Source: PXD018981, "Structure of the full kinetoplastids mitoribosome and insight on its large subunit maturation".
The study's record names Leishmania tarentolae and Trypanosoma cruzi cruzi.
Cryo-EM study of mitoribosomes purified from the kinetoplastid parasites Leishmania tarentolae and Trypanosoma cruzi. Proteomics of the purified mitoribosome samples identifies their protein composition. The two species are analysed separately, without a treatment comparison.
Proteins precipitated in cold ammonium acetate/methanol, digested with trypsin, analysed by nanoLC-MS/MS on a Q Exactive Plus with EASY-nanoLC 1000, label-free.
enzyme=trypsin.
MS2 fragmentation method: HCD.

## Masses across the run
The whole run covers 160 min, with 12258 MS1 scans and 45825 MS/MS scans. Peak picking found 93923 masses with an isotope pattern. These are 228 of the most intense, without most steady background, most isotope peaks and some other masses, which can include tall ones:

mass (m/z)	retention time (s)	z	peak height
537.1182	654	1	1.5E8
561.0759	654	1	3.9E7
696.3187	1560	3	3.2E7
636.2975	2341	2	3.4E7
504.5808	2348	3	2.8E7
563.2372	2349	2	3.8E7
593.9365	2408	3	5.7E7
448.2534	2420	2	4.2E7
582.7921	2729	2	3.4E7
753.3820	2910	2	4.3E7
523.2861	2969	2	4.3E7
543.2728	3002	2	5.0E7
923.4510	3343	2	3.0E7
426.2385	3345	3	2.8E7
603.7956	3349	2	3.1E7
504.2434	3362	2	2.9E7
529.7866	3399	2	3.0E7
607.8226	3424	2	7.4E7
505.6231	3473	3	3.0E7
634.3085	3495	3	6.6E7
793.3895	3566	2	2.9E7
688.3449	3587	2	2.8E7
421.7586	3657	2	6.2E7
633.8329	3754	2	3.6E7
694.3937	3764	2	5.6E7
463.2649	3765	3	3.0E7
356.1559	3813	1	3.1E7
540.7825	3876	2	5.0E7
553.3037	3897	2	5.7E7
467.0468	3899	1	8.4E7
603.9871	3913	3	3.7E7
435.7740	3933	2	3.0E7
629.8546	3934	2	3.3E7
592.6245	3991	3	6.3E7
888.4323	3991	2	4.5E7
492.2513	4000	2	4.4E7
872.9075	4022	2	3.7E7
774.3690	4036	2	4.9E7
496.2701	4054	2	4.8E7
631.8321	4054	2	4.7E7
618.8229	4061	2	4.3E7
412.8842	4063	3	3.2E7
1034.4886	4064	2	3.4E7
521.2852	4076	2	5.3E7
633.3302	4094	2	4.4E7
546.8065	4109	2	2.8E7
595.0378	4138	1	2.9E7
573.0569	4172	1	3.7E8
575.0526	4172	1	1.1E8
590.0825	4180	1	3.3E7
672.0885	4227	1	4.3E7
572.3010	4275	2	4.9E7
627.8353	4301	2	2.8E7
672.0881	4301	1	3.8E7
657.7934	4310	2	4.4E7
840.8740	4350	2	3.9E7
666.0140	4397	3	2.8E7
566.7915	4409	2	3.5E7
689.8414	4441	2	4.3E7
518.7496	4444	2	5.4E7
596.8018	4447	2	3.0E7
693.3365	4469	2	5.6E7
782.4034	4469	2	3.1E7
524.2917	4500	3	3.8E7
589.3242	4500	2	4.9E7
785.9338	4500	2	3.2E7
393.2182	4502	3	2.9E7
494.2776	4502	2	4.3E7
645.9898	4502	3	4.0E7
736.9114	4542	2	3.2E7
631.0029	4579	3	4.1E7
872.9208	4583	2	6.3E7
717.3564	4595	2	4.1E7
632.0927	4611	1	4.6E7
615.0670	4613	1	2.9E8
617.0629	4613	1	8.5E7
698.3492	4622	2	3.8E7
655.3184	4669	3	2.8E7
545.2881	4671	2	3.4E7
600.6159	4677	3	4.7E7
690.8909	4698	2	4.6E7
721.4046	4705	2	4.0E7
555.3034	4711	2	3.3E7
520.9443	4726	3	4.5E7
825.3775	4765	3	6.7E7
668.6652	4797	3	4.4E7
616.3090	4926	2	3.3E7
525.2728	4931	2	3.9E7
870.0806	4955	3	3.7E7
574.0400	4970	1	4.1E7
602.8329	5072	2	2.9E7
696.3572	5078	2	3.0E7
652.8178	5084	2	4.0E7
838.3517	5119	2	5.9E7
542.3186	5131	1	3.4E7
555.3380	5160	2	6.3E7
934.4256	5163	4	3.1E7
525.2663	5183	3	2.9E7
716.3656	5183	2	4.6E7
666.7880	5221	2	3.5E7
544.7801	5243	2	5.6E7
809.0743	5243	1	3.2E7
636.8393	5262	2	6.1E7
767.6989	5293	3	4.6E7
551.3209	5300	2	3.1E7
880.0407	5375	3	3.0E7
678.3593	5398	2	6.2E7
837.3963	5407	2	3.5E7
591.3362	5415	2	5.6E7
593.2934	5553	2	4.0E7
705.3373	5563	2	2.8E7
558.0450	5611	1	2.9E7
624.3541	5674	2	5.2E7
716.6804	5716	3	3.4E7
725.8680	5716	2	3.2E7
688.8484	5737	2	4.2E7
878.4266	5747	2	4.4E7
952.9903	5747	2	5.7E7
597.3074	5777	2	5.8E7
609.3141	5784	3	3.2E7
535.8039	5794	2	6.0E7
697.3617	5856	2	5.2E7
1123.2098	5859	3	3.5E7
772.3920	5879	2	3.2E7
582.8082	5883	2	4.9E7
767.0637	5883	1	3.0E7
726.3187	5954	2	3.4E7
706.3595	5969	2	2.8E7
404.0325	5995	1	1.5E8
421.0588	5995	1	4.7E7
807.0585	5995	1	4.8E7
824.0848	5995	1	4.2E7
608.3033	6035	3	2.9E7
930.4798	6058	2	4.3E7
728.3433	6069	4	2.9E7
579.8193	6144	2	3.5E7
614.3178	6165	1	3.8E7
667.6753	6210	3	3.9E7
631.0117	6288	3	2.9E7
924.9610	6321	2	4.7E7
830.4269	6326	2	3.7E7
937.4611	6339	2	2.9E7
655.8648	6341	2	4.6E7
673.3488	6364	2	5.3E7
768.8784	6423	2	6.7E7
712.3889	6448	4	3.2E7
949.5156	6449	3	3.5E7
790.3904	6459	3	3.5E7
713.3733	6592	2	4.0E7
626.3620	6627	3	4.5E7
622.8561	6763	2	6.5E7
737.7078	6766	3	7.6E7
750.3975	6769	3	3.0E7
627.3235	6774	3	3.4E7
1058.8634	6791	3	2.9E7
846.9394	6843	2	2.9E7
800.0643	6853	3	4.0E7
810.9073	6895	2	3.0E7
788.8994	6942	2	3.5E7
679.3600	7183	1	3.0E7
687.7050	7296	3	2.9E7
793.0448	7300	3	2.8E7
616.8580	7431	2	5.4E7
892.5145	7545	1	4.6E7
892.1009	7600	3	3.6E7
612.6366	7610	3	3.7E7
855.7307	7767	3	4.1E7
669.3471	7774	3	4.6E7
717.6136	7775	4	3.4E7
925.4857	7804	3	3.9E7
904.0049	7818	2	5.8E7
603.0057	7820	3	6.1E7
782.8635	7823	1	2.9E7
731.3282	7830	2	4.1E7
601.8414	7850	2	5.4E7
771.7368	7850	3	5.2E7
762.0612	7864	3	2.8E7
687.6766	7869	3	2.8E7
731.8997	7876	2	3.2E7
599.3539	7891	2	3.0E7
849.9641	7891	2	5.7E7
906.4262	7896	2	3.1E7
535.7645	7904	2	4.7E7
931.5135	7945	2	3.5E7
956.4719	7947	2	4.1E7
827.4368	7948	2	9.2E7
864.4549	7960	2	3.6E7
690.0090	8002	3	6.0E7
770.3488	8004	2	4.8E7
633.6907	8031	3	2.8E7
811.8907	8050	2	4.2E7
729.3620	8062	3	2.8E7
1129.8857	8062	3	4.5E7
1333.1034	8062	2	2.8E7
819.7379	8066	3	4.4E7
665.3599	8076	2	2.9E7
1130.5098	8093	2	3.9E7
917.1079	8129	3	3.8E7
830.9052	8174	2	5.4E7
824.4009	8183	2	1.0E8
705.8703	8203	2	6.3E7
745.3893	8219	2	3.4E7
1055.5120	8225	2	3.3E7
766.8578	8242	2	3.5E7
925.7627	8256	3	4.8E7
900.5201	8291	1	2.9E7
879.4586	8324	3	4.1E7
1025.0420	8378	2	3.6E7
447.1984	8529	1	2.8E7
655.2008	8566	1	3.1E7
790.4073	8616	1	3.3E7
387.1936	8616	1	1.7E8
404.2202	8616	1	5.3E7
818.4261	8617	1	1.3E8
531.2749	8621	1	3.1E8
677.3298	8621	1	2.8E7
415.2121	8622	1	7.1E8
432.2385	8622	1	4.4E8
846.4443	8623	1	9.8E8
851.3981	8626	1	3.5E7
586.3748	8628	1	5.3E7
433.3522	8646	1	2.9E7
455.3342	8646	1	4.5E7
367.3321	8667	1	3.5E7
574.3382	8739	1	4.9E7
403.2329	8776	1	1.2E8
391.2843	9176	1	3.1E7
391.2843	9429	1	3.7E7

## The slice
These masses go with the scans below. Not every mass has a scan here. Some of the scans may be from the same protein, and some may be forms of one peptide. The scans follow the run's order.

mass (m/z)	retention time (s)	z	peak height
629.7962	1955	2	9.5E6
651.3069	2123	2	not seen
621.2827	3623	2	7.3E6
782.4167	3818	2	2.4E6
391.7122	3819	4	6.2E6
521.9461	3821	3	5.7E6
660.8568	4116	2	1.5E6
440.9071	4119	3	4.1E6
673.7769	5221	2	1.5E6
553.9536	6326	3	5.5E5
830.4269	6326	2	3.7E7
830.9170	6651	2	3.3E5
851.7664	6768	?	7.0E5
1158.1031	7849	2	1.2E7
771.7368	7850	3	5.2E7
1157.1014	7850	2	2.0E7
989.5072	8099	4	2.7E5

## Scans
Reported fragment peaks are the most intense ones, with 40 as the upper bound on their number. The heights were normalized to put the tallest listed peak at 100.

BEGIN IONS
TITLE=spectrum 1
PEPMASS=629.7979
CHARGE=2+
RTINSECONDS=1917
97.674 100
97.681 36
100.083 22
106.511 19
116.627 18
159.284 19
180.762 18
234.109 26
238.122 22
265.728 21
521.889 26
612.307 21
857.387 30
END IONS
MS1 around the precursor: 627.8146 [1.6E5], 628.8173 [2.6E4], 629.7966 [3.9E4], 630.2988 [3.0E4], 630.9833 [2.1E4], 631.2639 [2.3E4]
Marked peaks: 234.109 is y2 +SQ; 857.387 is b8
Possible sequences:
  C[Carbamidomethyl]RPVAADSPASQ [60%]
Protein: Uncharacterized protein (LtaPh_2710600, A0A640KKI3), if the peptide is right

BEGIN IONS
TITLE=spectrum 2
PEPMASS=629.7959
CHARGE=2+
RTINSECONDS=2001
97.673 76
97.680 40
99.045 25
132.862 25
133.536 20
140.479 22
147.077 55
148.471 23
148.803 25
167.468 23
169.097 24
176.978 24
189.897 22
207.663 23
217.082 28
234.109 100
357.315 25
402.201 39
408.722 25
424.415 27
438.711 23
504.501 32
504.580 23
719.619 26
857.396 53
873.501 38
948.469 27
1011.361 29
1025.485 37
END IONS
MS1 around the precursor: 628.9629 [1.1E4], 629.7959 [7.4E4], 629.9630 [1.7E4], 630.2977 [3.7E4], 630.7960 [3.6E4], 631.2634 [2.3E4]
Marked peaks: 147.077 is y1 +Q; 234.109 is y2 +S; 402.201 is y4 +PA; 857.396 is b8; 1025.485 is b10 +PA; 217.082 is y2-17
Possible sequences:
  C[Carbamidomethyl]RPVAADSPASQ [90%]
Protein: Uncharacterized protein (LtaPh_2710600, A0A640KKI3)

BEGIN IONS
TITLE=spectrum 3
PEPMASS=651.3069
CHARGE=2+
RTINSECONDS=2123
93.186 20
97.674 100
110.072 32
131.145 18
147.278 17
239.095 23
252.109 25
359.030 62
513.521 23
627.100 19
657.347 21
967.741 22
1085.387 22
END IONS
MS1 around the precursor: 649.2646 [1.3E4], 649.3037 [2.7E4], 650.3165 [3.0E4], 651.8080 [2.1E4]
Marked peaks: 252.109 is b3 +GGH; 110.072 is H immonium
Possible sequences:
  GGHC[Carbamidomethyl]SLFAPEAR [60%]
Protein: Uncharacterized protein (LtaPh_3206500, A0A640KQ37), if the peptide is right

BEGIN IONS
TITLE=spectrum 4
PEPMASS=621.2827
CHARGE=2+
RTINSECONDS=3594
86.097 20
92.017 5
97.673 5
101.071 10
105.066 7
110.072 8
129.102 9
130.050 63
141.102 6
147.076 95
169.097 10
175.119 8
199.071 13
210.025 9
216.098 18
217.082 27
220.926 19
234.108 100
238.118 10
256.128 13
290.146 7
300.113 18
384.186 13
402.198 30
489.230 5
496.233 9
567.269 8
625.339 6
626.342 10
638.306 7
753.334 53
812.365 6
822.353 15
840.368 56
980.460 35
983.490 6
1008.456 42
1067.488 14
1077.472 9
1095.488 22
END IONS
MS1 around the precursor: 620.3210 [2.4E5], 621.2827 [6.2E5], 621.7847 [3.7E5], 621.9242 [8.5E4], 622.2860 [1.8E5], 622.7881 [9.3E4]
Relative to scan 2, the neutral mass is about 17.03 Da lighter. Shared peaks include scan 2's y1, y2 and y4. Shifted by that mass: scan 2's b8 to 840.368, b10 to 1008.456.
Marked peaks: 147.076 is y1 +Q; 234.108 is y2 +S; 402.198 is y4 +PA; 489.230 is y5 +S; 300.113 is b2 +C[Pyro-carbamidomethyl]R; 496.233 is b4 +PV; 567.269 is b5 +A; 638.306 is b6 +A; 753.334 is b7 +D; 840.368 is b8 +S; 1008.456 is b10 +PA; 1095.488 is b11 +S; 130.050 is y1-17; 216.098 is y2-18; 217.082 is y2-17; 384.186 is y4-18; 822.353 is b8-18; 1077.472 is b11-18; 980.460 is a10; 1067.488 is a11; 141.102 is PA-28 internal; 169.097 is PA internal; 238.118 is SPA-18 internal; 256.128 is SPA internal; 101.071 is Q immonium
Possible sequences:
  C[Pyro-carbamidomethyl]RPVAADSPASQ [75%]
Protein: Uncharacterized protein (LtaPh_2710600, A0A640KKI3), if the peptide is right

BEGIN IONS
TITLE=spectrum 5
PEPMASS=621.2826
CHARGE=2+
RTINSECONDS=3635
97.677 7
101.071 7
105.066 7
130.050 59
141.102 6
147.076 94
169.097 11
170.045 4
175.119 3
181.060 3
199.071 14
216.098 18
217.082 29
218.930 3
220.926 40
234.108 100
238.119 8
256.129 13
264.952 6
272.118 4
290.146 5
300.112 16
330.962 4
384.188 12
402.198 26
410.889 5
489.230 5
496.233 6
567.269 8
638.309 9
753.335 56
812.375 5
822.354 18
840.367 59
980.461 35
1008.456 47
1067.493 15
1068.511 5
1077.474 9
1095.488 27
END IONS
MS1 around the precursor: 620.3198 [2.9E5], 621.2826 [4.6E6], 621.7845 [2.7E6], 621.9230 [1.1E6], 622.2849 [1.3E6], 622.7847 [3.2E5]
Against scan 2, the neutral mass is about 17.03 Da lighter. Shared peaks include that scan's y1, y2 and y4. Shifted by that mass: that scan's b8 to 840.367, b10 to 1008.456.
Marked peaks: 147.076 is y1 +Q; 234.108 is y2 +S; 402.198 is y4 +PA; 489.230 is y5 +S; 300.112 is b2 +C[Pyro-carbamidomethyl]R; 496.233 is b4 +PV; 567.269 is b5 +A; 638.309 is b6 +A; 753.335 is b7 +D; 840.367 is b8 +S; 1008.456 is b10 +PA; 1095.488 is b11 +S; 130.050 is y1-17; 216.098 is y2-18; 217.082 is y2-17; 384.188 is y4-18; 822.354 is b8-18; 1077.474 is b11-18; 272.118 is a2; 812.375 is a8; 980.461 is a10; 1067.493 is a11; 141.102 is PA-28 internal; 169.097 is PA internal; 238.119 is SPA-18 internal; 256.129 is SPA internal; 101.071 is Q immonium
Possible sequences:
  C[Pyro-carbamidomethyl]RPVAADSPASQ [75%]
Protein: Uncharacterized protein (LtaPh_2710600, A0A640KKI3), if the peptide is right

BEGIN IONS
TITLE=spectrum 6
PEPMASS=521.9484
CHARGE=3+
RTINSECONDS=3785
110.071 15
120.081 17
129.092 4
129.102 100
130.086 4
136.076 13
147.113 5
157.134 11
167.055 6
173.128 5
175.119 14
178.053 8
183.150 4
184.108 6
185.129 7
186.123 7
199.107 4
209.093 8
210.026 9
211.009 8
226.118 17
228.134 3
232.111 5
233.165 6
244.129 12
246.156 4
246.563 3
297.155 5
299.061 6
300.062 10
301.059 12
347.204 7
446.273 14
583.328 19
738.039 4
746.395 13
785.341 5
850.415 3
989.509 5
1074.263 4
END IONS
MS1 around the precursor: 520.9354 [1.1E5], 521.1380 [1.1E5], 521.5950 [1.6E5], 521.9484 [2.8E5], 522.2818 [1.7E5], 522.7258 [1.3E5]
Marked peaks: 175.119 is y1 +R; 246.156 is y2 +A; 347.204 is y3 +T; 446.273 is y4 +V; 583.328 is y5 +H; 746.395 is y6 +Y; 989.509 is y8 +DK; 244.129 is b2 +DK; 226.118 is b2-18; 297.155 is b3-18; 110.071 is H immonium; 120.081 is F immonium; 136.076 is Y immonium
Possible sequences:
  DKALFDKYHVTAR [98%]
Protein: Uncharacterized protein (LtaPh_2710600, A0A640KKI3)

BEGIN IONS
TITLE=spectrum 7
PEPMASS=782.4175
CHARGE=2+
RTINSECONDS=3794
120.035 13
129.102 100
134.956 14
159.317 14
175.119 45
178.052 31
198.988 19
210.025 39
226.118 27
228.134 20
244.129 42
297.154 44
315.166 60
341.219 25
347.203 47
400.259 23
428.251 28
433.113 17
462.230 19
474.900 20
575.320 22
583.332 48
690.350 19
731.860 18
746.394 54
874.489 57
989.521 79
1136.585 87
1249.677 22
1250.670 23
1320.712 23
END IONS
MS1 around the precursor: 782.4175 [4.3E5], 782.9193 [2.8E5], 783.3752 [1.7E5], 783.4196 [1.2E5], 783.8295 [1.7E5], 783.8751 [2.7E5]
Same neutral mass as scan 6, in a different charge state and at about the same time. Shared peaks include scan 6's b2, y1, y3, y5, y6 and y8.
Marked peaks: 175.119 is y1 +R; 347.203 is y3 +TA; 583.332 is y5 +HV; 746.394 is y6 +Y; 874.489 is y7 +K; 989.521 is y8 +D; 1136.585 is y9 +F; 1249.677 is y10 +L; 1320.712 is y11 +A; 244.129 is b2 +DK; 315.166 is b3 +A; 428.251 is b4 +L; 575.320 is b5 +F; 690.350 is b6 +D; 226.118 is b2-18; 297.154 is b3-18; 400.259 is a4
Possible sequences:
  DKALFDKYHVTAR [99%]
Protein: Uncharacterized protein (LtaPh_2710600, A0A640KKI3)

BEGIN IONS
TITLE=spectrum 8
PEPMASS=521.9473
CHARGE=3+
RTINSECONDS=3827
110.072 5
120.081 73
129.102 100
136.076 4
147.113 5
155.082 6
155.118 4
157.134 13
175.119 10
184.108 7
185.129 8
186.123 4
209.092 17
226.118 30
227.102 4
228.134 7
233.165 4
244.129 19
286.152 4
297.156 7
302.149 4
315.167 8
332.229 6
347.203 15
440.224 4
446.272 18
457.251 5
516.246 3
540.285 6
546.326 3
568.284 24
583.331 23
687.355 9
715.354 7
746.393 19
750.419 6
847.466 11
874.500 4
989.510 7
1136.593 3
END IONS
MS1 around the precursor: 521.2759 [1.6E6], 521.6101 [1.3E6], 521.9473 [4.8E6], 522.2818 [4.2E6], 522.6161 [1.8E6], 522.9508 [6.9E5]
The same neutral mass as scan 7, in a different charge state. The peaks in common include that scan's b2, b3, y1, y3, y5, y6, y8 and y9.
Marked peaks: 175.119 is y1 +R; 347.203 is y3 +TA; 446.272 is y4 +V; 583.331 is y5 +H; 746.393 is y6 +Y; 989.510 is y8 +DK; 1136.593 is y9 +F; 244.129 is b2 +DK; 315.167 is b3 +A; 226.118 is b2-18; 227.102 is b2-17; 297.156 is b3-18; 157.134 is AL-28 internal; 185.129 is AL internal; 110.072 is H immonium; 120.081 is F immonium; 136.076 is Y immonium
Possible sequences:
  DKALFDKYHVTAR [99%]
Protein: Uncharacterized protein (LtaPh_2710600, A0A640KKI3)
Further peaks fit a co-eluting peptide: REPGQFPGFVDGKK, 3+, precursor 521.28. Ions: 147.113 is y1; 286.152 is b2; 332.229 is y3; 440.224 is b4; 546.326 is y5; 568.284 is b5; 715.354 is b6; 750.419 is y7; 847.466 is y8

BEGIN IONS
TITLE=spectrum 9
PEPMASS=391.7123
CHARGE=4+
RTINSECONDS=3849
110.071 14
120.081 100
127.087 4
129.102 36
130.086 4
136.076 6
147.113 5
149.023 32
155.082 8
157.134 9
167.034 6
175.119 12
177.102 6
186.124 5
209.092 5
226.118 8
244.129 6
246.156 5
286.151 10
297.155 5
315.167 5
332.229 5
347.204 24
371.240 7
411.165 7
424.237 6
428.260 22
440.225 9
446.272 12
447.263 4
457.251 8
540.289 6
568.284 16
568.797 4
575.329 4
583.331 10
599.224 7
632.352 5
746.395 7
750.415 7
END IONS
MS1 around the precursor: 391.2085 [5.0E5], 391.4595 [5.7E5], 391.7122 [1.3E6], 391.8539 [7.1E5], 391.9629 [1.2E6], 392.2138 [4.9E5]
The same neutral mass as scan 8, at another charge and at about the same time. Recurring here: that scan's b2, b3, y1, y3, y4, y5 and y6.
Marked peaks: 175.119 is y1 +R; 246.156 is y2 +A; 347.204 is y3 +T; 446.272 is y4 +V; 583.331 is y5 +H; 746.395 is y6 +Y; 568.797 is y9^2 +FDK; 244.129 is b2 +DK; 315.167 is b3 +A; 428.260 is y4-18; 226.118 is b2-18; 297.155 is b3-18; 110.071 is H immonium; 120.081 is F immonium; 136.076 is Y immonium
Possible sequences:
  DKALFDKYHVTAR [99%]
Protein: Uncharacterized protein (LtaPh_2710600, A0A640KKI3)

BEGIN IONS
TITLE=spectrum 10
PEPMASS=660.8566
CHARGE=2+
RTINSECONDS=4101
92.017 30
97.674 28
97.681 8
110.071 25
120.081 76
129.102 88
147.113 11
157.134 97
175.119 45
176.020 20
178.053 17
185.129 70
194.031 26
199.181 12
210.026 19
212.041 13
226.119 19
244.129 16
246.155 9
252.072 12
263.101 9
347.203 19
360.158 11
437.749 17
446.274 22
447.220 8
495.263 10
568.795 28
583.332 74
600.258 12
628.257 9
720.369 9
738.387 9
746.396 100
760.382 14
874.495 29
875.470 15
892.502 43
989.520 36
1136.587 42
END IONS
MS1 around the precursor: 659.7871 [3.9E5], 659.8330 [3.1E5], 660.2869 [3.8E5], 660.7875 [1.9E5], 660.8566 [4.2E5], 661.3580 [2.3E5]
Relative to scan 8, this peptide measures about 243.12 Da lighter. Recurring here: scan 8's y1, y3, y4, y5, y6, y8 and y9.
Marked peaks: 175.119 is y1 +R; 246.155 is y2 +A; 347.203 is y3 +T; 446.274 is y4 +V; 583.332 is y5 +H; 746.396 is y6 +Y; 874.495 is y7 +K; 437.749 is y7^2; 989.520 is y8 +D; 495.263 is y8^2; 1136.587 is y9 +F; 568.795 is y9^2; 185.129 is b2 +AL; 447.220 is b4 +FD; 738.387 is b6 +KY; 720.369 is b6-18; 157.134 is a2; 244.129 is DK internal; 263.101 is FD internal; 110.071 is H immonium; 120.081 is F immonium
Possible sequences:
  ALFDKYHVTAR [99%]
Protein: Uncharacterized protein (LtaPh_2710600, A0A640KKI3)

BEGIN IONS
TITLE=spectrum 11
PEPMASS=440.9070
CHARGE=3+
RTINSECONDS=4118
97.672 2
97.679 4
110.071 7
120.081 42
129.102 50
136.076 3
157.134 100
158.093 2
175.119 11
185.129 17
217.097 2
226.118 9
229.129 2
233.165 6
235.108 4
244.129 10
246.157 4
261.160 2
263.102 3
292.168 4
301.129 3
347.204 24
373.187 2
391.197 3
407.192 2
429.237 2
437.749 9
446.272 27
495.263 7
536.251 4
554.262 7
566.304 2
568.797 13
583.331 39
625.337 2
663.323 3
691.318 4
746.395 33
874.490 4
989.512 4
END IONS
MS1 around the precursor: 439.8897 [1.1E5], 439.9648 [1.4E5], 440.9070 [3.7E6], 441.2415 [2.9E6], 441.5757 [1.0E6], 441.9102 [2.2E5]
Same neutral mass as scan 10, at another charge and at about the same time. Recurring here: scan 10's y4, y5, y6, y7, y7^2, y8, y8^2 and y9^2.
Marked peaks: 175.119 is y1 +R; 246.157 is y2 +A; 347.204 is y3 +T; 446.272 is y4 +V; 583.331 is y5 +H; 292.168 is y5^2; 746.395 is y6 +Y; 874.490 is y7 +K; 437.749 is y7^2; 989.512 is y8 +D; 495.263 is y8^2; 568.797 is y9^2 +F; 625.337 is y10^2 +L; 185.129 is b2 +AL; 158.093 is y1-17; 229.129 is y2-17; 566.304 is y5-17; 157.134 is a2; 233.165 is LF-28 internal; 235.108 is FD-28 internal; 244.129 is DK internal; 261.160 is LF internal; 263.102 is FD internal; 301.129 is YH internal; 391.197 is FDK internal; 407.192 is DKY internal; 554.262 is FDKY internal; 110.071 is H immonium; 120.081 is F immonium; 136.076 is Y immonium
Possible sequences:
  ALFDKYHVTAR [99%]
Protein: Uncharacterized protein (LtaPh_2710600, A0A640KKI3)

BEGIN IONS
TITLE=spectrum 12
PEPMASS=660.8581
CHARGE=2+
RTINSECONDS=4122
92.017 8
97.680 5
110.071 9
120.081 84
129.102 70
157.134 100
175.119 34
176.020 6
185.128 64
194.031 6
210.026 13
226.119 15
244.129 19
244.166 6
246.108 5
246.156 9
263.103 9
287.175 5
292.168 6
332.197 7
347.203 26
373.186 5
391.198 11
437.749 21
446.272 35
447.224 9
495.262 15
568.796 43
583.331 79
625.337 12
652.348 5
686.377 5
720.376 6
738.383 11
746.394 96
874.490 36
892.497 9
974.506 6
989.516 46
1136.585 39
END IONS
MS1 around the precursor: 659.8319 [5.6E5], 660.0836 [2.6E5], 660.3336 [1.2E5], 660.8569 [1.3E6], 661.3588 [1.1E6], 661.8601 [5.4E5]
Same neutral mass as scan 11, at another charge and at about the same time. The peaks in common include that scan's y5^2, y6, y7, y7^2, y8, y8^2, y9^2 and y10^2.
Marked peaks: 175.119 is y1 +R; 246.156 is y2 +A; 347.203 is y3 +T; 446.272 is y4 +V; 583.331 is y5 +H; 292.168 is y5^2; 746.394 is y6 +Y; 874.490 is y7 +K; 437.749 is y7^2; 989.516 is y8 +D; 495.262 is y8^2; 1136.585 is y9 +F; 568.796 is y9^2; 625.337 is y10^2 +L; 185.128 is b2 +AL; 332.197 is b3 +F; 447.224 is b4 +D; 738.383 is b6 +KY; 974.506 is b8 +HV; 720.376 is b6-18; 157.134 is a2; 652.348 is prec-17^2; 244.129 is DK internal; 263.103 is FD internal; 391.198 is FDK internal; 110.071 is H immonium; 120.081 is F immonium
Possible sequences:
  ALFDKYHVTAR [99%]
Protein: Uncharacterized protein (LtaPh_2710600, A0A640KKI3)

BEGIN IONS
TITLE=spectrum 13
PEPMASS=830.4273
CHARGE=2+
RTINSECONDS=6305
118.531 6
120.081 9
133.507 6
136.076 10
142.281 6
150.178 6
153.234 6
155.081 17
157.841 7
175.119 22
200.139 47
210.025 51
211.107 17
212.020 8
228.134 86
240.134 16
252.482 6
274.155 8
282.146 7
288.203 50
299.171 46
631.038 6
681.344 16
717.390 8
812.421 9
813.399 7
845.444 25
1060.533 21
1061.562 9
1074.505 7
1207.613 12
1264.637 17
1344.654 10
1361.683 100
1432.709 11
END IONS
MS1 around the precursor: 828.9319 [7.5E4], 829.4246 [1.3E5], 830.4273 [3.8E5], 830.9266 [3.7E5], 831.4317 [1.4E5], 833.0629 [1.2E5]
Marked peaks: 175.119 is y1 +R; 288.203 is y2 +L; 717.390 is y6; 845.444 is y8 +GA; 1060.533 is y10 +SQ; 1207.613 is y11 +F; 1264.637 is y12 +G; 1361.683 is y13 +P; 681.344 is y13^2; 1432.709 is y14 +A; 228.134 is b2 +NL; 299.171 is b3 +A; 1344.654 is y13-17; 211.107 is b2-17; 282.146 is b3-17; 200.139 is a2; 155.081 is PG internal; 120.081 is F immonium
Possible sequences:
  NLAPGFSQGALNSDLR [99%]
Protein: Uncharacterized protein (LtaPh_2710600, A0A640KKI3)

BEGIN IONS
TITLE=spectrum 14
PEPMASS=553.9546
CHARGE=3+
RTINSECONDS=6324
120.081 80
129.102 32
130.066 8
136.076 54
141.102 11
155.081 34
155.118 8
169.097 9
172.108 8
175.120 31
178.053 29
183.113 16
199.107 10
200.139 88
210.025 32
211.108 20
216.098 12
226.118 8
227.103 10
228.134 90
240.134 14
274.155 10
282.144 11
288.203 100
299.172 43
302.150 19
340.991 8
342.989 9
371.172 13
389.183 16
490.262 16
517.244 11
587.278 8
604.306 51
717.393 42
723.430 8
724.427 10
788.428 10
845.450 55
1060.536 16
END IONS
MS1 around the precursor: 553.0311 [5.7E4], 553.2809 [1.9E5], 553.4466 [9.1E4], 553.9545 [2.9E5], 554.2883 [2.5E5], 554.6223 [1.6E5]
The same neutral mass as scan 13, in a different charge state and at about the same time. Shared peaks include scan 13's b2, b3, y1, y2, y6, y8 and y10.
Marked peaks: 175.120 is y1 +R; 288.203 is y2 +L; 490.262 is y4 +SD; 604.306 is y5 +N; 717.393 is y6 +L; 788.428 is y7 +A; 845.450 is y8 +G; 1060.536 is y10 +SQ; 228.134 is b2 +NL; 299.172 is b3 +A; 587.278 is y5-17; 211.108 is b2-17; 282.144 is b3-17; 200.139 is a2; 141.102 is AP-28 internal; 155.081 is PG internal; 169.097 is AP internal; 216.098 is SQ internal; 226.118 is APG internal; 302.150 is PGF internal; 389.183 is PGFS internal; 517.244 is PGFSQ internal; 120.081 is F immonium
Possible sequences:
  NLAPGFSQGALNSDLR [99%]
Protein: Uncharacterized protein (LtaPh_2710600, A0A640KKI3)

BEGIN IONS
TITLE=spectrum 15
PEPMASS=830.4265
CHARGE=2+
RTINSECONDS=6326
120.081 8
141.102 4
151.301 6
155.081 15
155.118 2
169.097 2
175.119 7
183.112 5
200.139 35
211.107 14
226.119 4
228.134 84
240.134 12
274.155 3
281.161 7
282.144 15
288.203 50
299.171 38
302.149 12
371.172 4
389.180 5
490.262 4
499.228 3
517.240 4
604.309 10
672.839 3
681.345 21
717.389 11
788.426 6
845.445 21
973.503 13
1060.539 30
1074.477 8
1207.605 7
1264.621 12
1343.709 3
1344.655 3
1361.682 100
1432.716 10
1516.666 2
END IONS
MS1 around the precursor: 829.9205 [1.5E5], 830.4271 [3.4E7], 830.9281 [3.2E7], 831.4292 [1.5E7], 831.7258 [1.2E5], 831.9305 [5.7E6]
Same precursor as scan 13 and at about the same time. The peaks in common include scan 13's y6, y8, y10, y11, y12, y13, y13^2 and y14.
Marked peaks: 175.119 is y1 +R; 288.203 is y2 +L; 490.262 is y4 +SD; 604.309 is y5 +N; 717.389 is y6 +L; 788.426 is y7 +A; 845.445 is y8 +G; 973.503 is y9 +Q; 1060.539 is y10 +S; 1207.605 is y11 +F; 1264.621 is y12 +G; 1361.682 is y13 +P; 681.345 is y13^2; 1432.716 is y14 +A; 228.134 is b2 +NL; 299.171 is b3 +A; 1344.655 is y13-17; 211.107 is b2-17; 281.161 is b3-18; 282.144 is b3-17; 200.139 is a2; 141.102 is AP-28 internal; 155.081 is PG internal; 169.097 is AP internal; 226.119 is APG internal; 302.149 is PGF internal; 389.180 is PGFS internal; 517.240 is PGFSQ internal; 120.081 is F immonium
Possible sequences:
  NLAPGFSQGALNSDLR [99%]
Protein: Uncharacterized protein (LtaPh_2710600, A0A640KKI3)

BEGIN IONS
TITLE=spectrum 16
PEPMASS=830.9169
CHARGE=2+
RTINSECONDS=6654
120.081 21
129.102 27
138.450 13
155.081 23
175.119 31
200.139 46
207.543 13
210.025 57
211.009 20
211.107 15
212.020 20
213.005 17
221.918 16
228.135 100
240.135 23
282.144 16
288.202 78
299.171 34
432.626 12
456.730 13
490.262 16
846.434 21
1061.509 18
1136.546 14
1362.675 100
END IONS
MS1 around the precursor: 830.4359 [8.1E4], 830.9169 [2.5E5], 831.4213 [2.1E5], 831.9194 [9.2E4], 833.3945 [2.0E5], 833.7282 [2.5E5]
Against scan 14, the neutral mass is about 0.98 Da heavier. Recurring here: scan 14's b2, b3, y1, y2 and y4. Moved by the same mass: scan 14's y8 to 846.434.
Marked peaks: 175.119 is y1 +R; 288.202 is y2 +L; 490.262 is y4 +SD; 846.434 is y8; 1362.675 is y13; 228.135 is b2 +NL; 299.171 is b3 +A; 211.107 is b2-17; 282.144 is b3-17; 200.139 is a2; 155.081 is PG internal; 120.081 is F immonium
Possible sequences:
  NLAPGFSQGALN[Deamidated]SDLR [85%]
Protein: Uncharacterized protein (LtaPh_2710600, A0A640KKI3)

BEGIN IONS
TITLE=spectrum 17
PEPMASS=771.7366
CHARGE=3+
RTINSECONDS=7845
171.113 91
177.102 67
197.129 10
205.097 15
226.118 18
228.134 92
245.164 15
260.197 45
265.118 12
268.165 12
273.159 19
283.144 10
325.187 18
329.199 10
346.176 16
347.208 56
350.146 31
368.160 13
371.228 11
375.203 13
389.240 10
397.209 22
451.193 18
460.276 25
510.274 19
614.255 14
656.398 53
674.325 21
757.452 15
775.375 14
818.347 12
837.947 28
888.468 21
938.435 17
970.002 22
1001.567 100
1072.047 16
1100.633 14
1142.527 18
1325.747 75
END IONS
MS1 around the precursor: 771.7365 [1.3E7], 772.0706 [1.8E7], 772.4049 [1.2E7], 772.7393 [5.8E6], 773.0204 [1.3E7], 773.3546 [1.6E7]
Marked peaks: 260.197 is y2 +LK; 389.240 is y3 +E; 460.276 is y4 +A; 656.398 is y6 +PV; 757.452 is y7 +T; 1001.567 is y9 +PF; 1100.633 is y10 +V; 1325.747 is y12 +PQ; 837.947 is y15^2 +PDH; 888.468 is y16^2 +T; 970.002 is y17^2 +Y; 1072.047 is y19^2 +GF; 171.113 is b2 +GL; 228.134 is b3 +G; 375.203 is b4 +F; 371.228 is y3-18; 347.208 is a4; 177.102 is GF-28 internal; 197.129 is VP internal; 205.097 is GF internal; 226.118 is PQ internal; 265.118 is YT internal; 268.165 is PVA internal; 325.187 is PQV internal; 346.176 is PFT internal; 350.146 is PDH internal; 368.160 is GFY internal; 397.209 is PVAE internal; 451.193 is TPDH internal; 674.325 is PDHPQV internal
Possible sequences:
  GLGFYTPDHPQVPFTPVAELK [99%]
Protein: Uncharacterized protein (LtaPh_2710600, A0A640KKI3)

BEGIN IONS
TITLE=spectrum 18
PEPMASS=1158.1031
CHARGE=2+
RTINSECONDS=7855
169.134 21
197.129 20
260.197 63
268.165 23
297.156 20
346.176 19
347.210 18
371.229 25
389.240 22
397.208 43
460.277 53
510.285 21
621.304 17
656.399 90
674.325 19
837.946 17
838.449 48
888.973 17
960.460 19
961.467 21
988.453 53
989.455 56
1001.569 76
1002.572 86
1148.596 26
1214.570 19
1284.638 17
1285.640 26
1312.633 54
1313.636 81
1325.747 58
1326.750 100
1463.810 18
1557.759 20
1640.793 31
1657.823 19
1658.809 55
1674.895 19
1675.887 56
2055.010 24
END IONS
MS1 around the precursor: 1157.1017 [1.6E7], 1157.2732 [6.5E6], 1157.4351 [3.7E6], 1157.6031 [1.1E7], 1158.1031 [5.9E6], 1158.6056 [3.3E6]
Marked peaks: 260.197 is y2 +LK; 389.240 is y3 +E; 460.277 is y4 +A; 656.399 is y6 +PV; 1001.569 is y9 +PFT; 1325.747 is y12 +PQV; 1674.895 is y15 +PDH; 837.946 is y15^2; 988.453 is b9; 1312.633 is b12 +PQV; 371.229 is y3-18; 621.304 is b6-18; 960.460 is a9; 1284.638 is a12; 1148.596 is prec-17^2; 169.134 is VP-28 internal; 197.129 is VP internal; 268.165 is PVA internal; 346.176 is PFT internal; 397.208 is PVAE internal; 674.325 is PDHPQV internal; 838.449 is y15^2 iso1; 961.467 is a9 iso1; 989.455 is b9 iso1; 1002.572 is y9 iso1; 1285.640 is a12 iso1; 1313.636 is b12 iso1; 1326.750 is y12 iso1; 1675.887 is y15 iso1
Possible sequences:
  GLGFYTPDHPQVPFTPVAELK picked at isotope +2 [90%]
Protein: Uncharacterized protein (LtaPh_2710600, A0A640KKI3)

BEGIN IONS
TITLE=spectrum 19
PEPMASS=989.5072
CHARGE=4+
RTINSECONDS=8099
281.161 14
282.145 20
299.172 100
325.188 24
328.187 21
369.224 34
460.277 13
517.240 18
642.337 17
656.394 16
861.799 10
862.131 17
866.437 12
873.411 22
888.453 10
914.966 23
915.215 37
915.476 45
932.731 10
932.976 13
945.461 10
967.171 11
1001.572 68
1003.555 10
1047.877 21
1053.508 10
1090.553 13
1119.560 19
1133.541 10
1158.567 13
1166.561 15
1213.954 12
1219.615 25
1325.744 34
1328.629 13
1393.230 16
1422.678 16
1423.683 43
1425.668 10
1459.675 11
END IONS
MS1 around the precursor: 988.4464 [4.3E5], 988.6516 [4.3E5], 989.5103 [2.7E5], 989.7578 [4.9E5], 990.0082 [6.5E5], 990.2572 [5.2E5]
Marked peaks: 460.277 is y4; 656.394 is y6 +PV; 1001.572 is y9 +PFT; 1325.744 is y12 +PQV; 888.453 is y16^2; 967.171 is y26^3; 1219.615 is y34^3; 914.966 is y34^4; 932.731 is y35^4 +A; 299.172 is b3 +NLA; 1090.553 is b21^2; 281.161 is b3-18; 282.145 is b3-17; 325.188 is PQV internal; 517.240 is PGFSQ internal; 915.215 is y34^4 iso1; 932.976 is y35^4 iso1
Possible sequences:
  NLAPGFSQGALN[Deamidated]SDLRGLGFYTPDHPQVPFTPVAELK [25%]
  NLAPGFSQ[Deamidated]GALNSDLRGLGFYTPDHPQVPFTPVAELK [10%]
The site of the modification is ambiguous.
Protein: Uncharacterized protein (LtaPh_2710600, A0A640KKI3), if the peptide is right

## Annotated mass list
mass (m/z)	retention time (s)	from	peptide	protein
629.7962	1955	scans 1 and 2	C[Carbamidomethyl]RPVAADSPASQ	Uncharacterized protein (A0A640KKI3)
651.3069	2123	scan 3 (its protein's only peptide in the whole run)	GGHC[Carbamidomethyl]SLFAPEAR (uncertain)	Uncharacterized protein (A0A640KQ37), if the peptide is right (rests on one peptide)
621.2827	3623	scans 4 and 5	C[Pyro-carbamidomethyl]RPVAADSPASQ (uncertain)	Uncharacterized protein (A0A640KKI3), if the peptide is right
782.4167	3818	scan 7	DKALFDKYHVTAR	Uncharacterized protein (A0A640KKI3)
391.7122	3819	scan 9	DKALFDKYHVTAR	Uncharacterized protein (A0A640KKI3)
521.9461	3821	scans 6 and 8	DKALFDKYHVTAR	Uncharacterized protein (A0A640KKI3)
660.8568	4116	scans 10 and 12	ALFDKYHVTAR	Uncharacterized protein (A0A640KKI3)
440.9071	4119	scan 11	ALFDKYHVTAR	Uncharacterized protein (A0A640KKI3)
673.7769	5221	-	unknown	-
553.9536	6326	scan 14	NLAPGFSQGALNSDLR	Uncharacterized protein (A0A640KKI3)
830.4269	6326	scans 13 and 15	NLAPGFSQGALNSDLR	Uncharacterized protein (A0A640KKI3)
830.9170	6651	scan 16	NLAPGFSQGALN[Deamidated]SDLR	Uncharacterized protein (A0A640KKI3)
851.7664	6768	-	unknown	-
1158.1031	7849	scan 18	GLGFYTPDHPQVPFTPVAELK picked at isotope +2	Uncharacterized protein (A0A640KKI3)
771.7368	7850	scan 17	GLGFYTPDHPQVPFTPVAELK	Uncharacterized protein (A0A640KKI3)
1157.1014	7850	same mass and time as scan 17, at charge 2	GLGFYTPDHPQVPFTPVAELK	Uncharacterized protein (A0A640KKI3)
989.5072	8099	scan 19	NLAPGFSQGALN[Deamidated]SDLRGLGFYTPDHPQVPFTPVAELK (only a guess)	Uncharacterized protein (A0A640KKI3), if the peptide is right

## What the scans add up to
- Scans 2, 6, 7, 8, 9, 10, 11, 12, 13, 14, 15, 16, 17 and 18: 5 peptides of Uncharacterized protein (LtaPh_2710600, A0A640KKI3). These scans cover residues 935-996 of its 996 residues. Scans 1, 4, 5 and 19 may belong here too.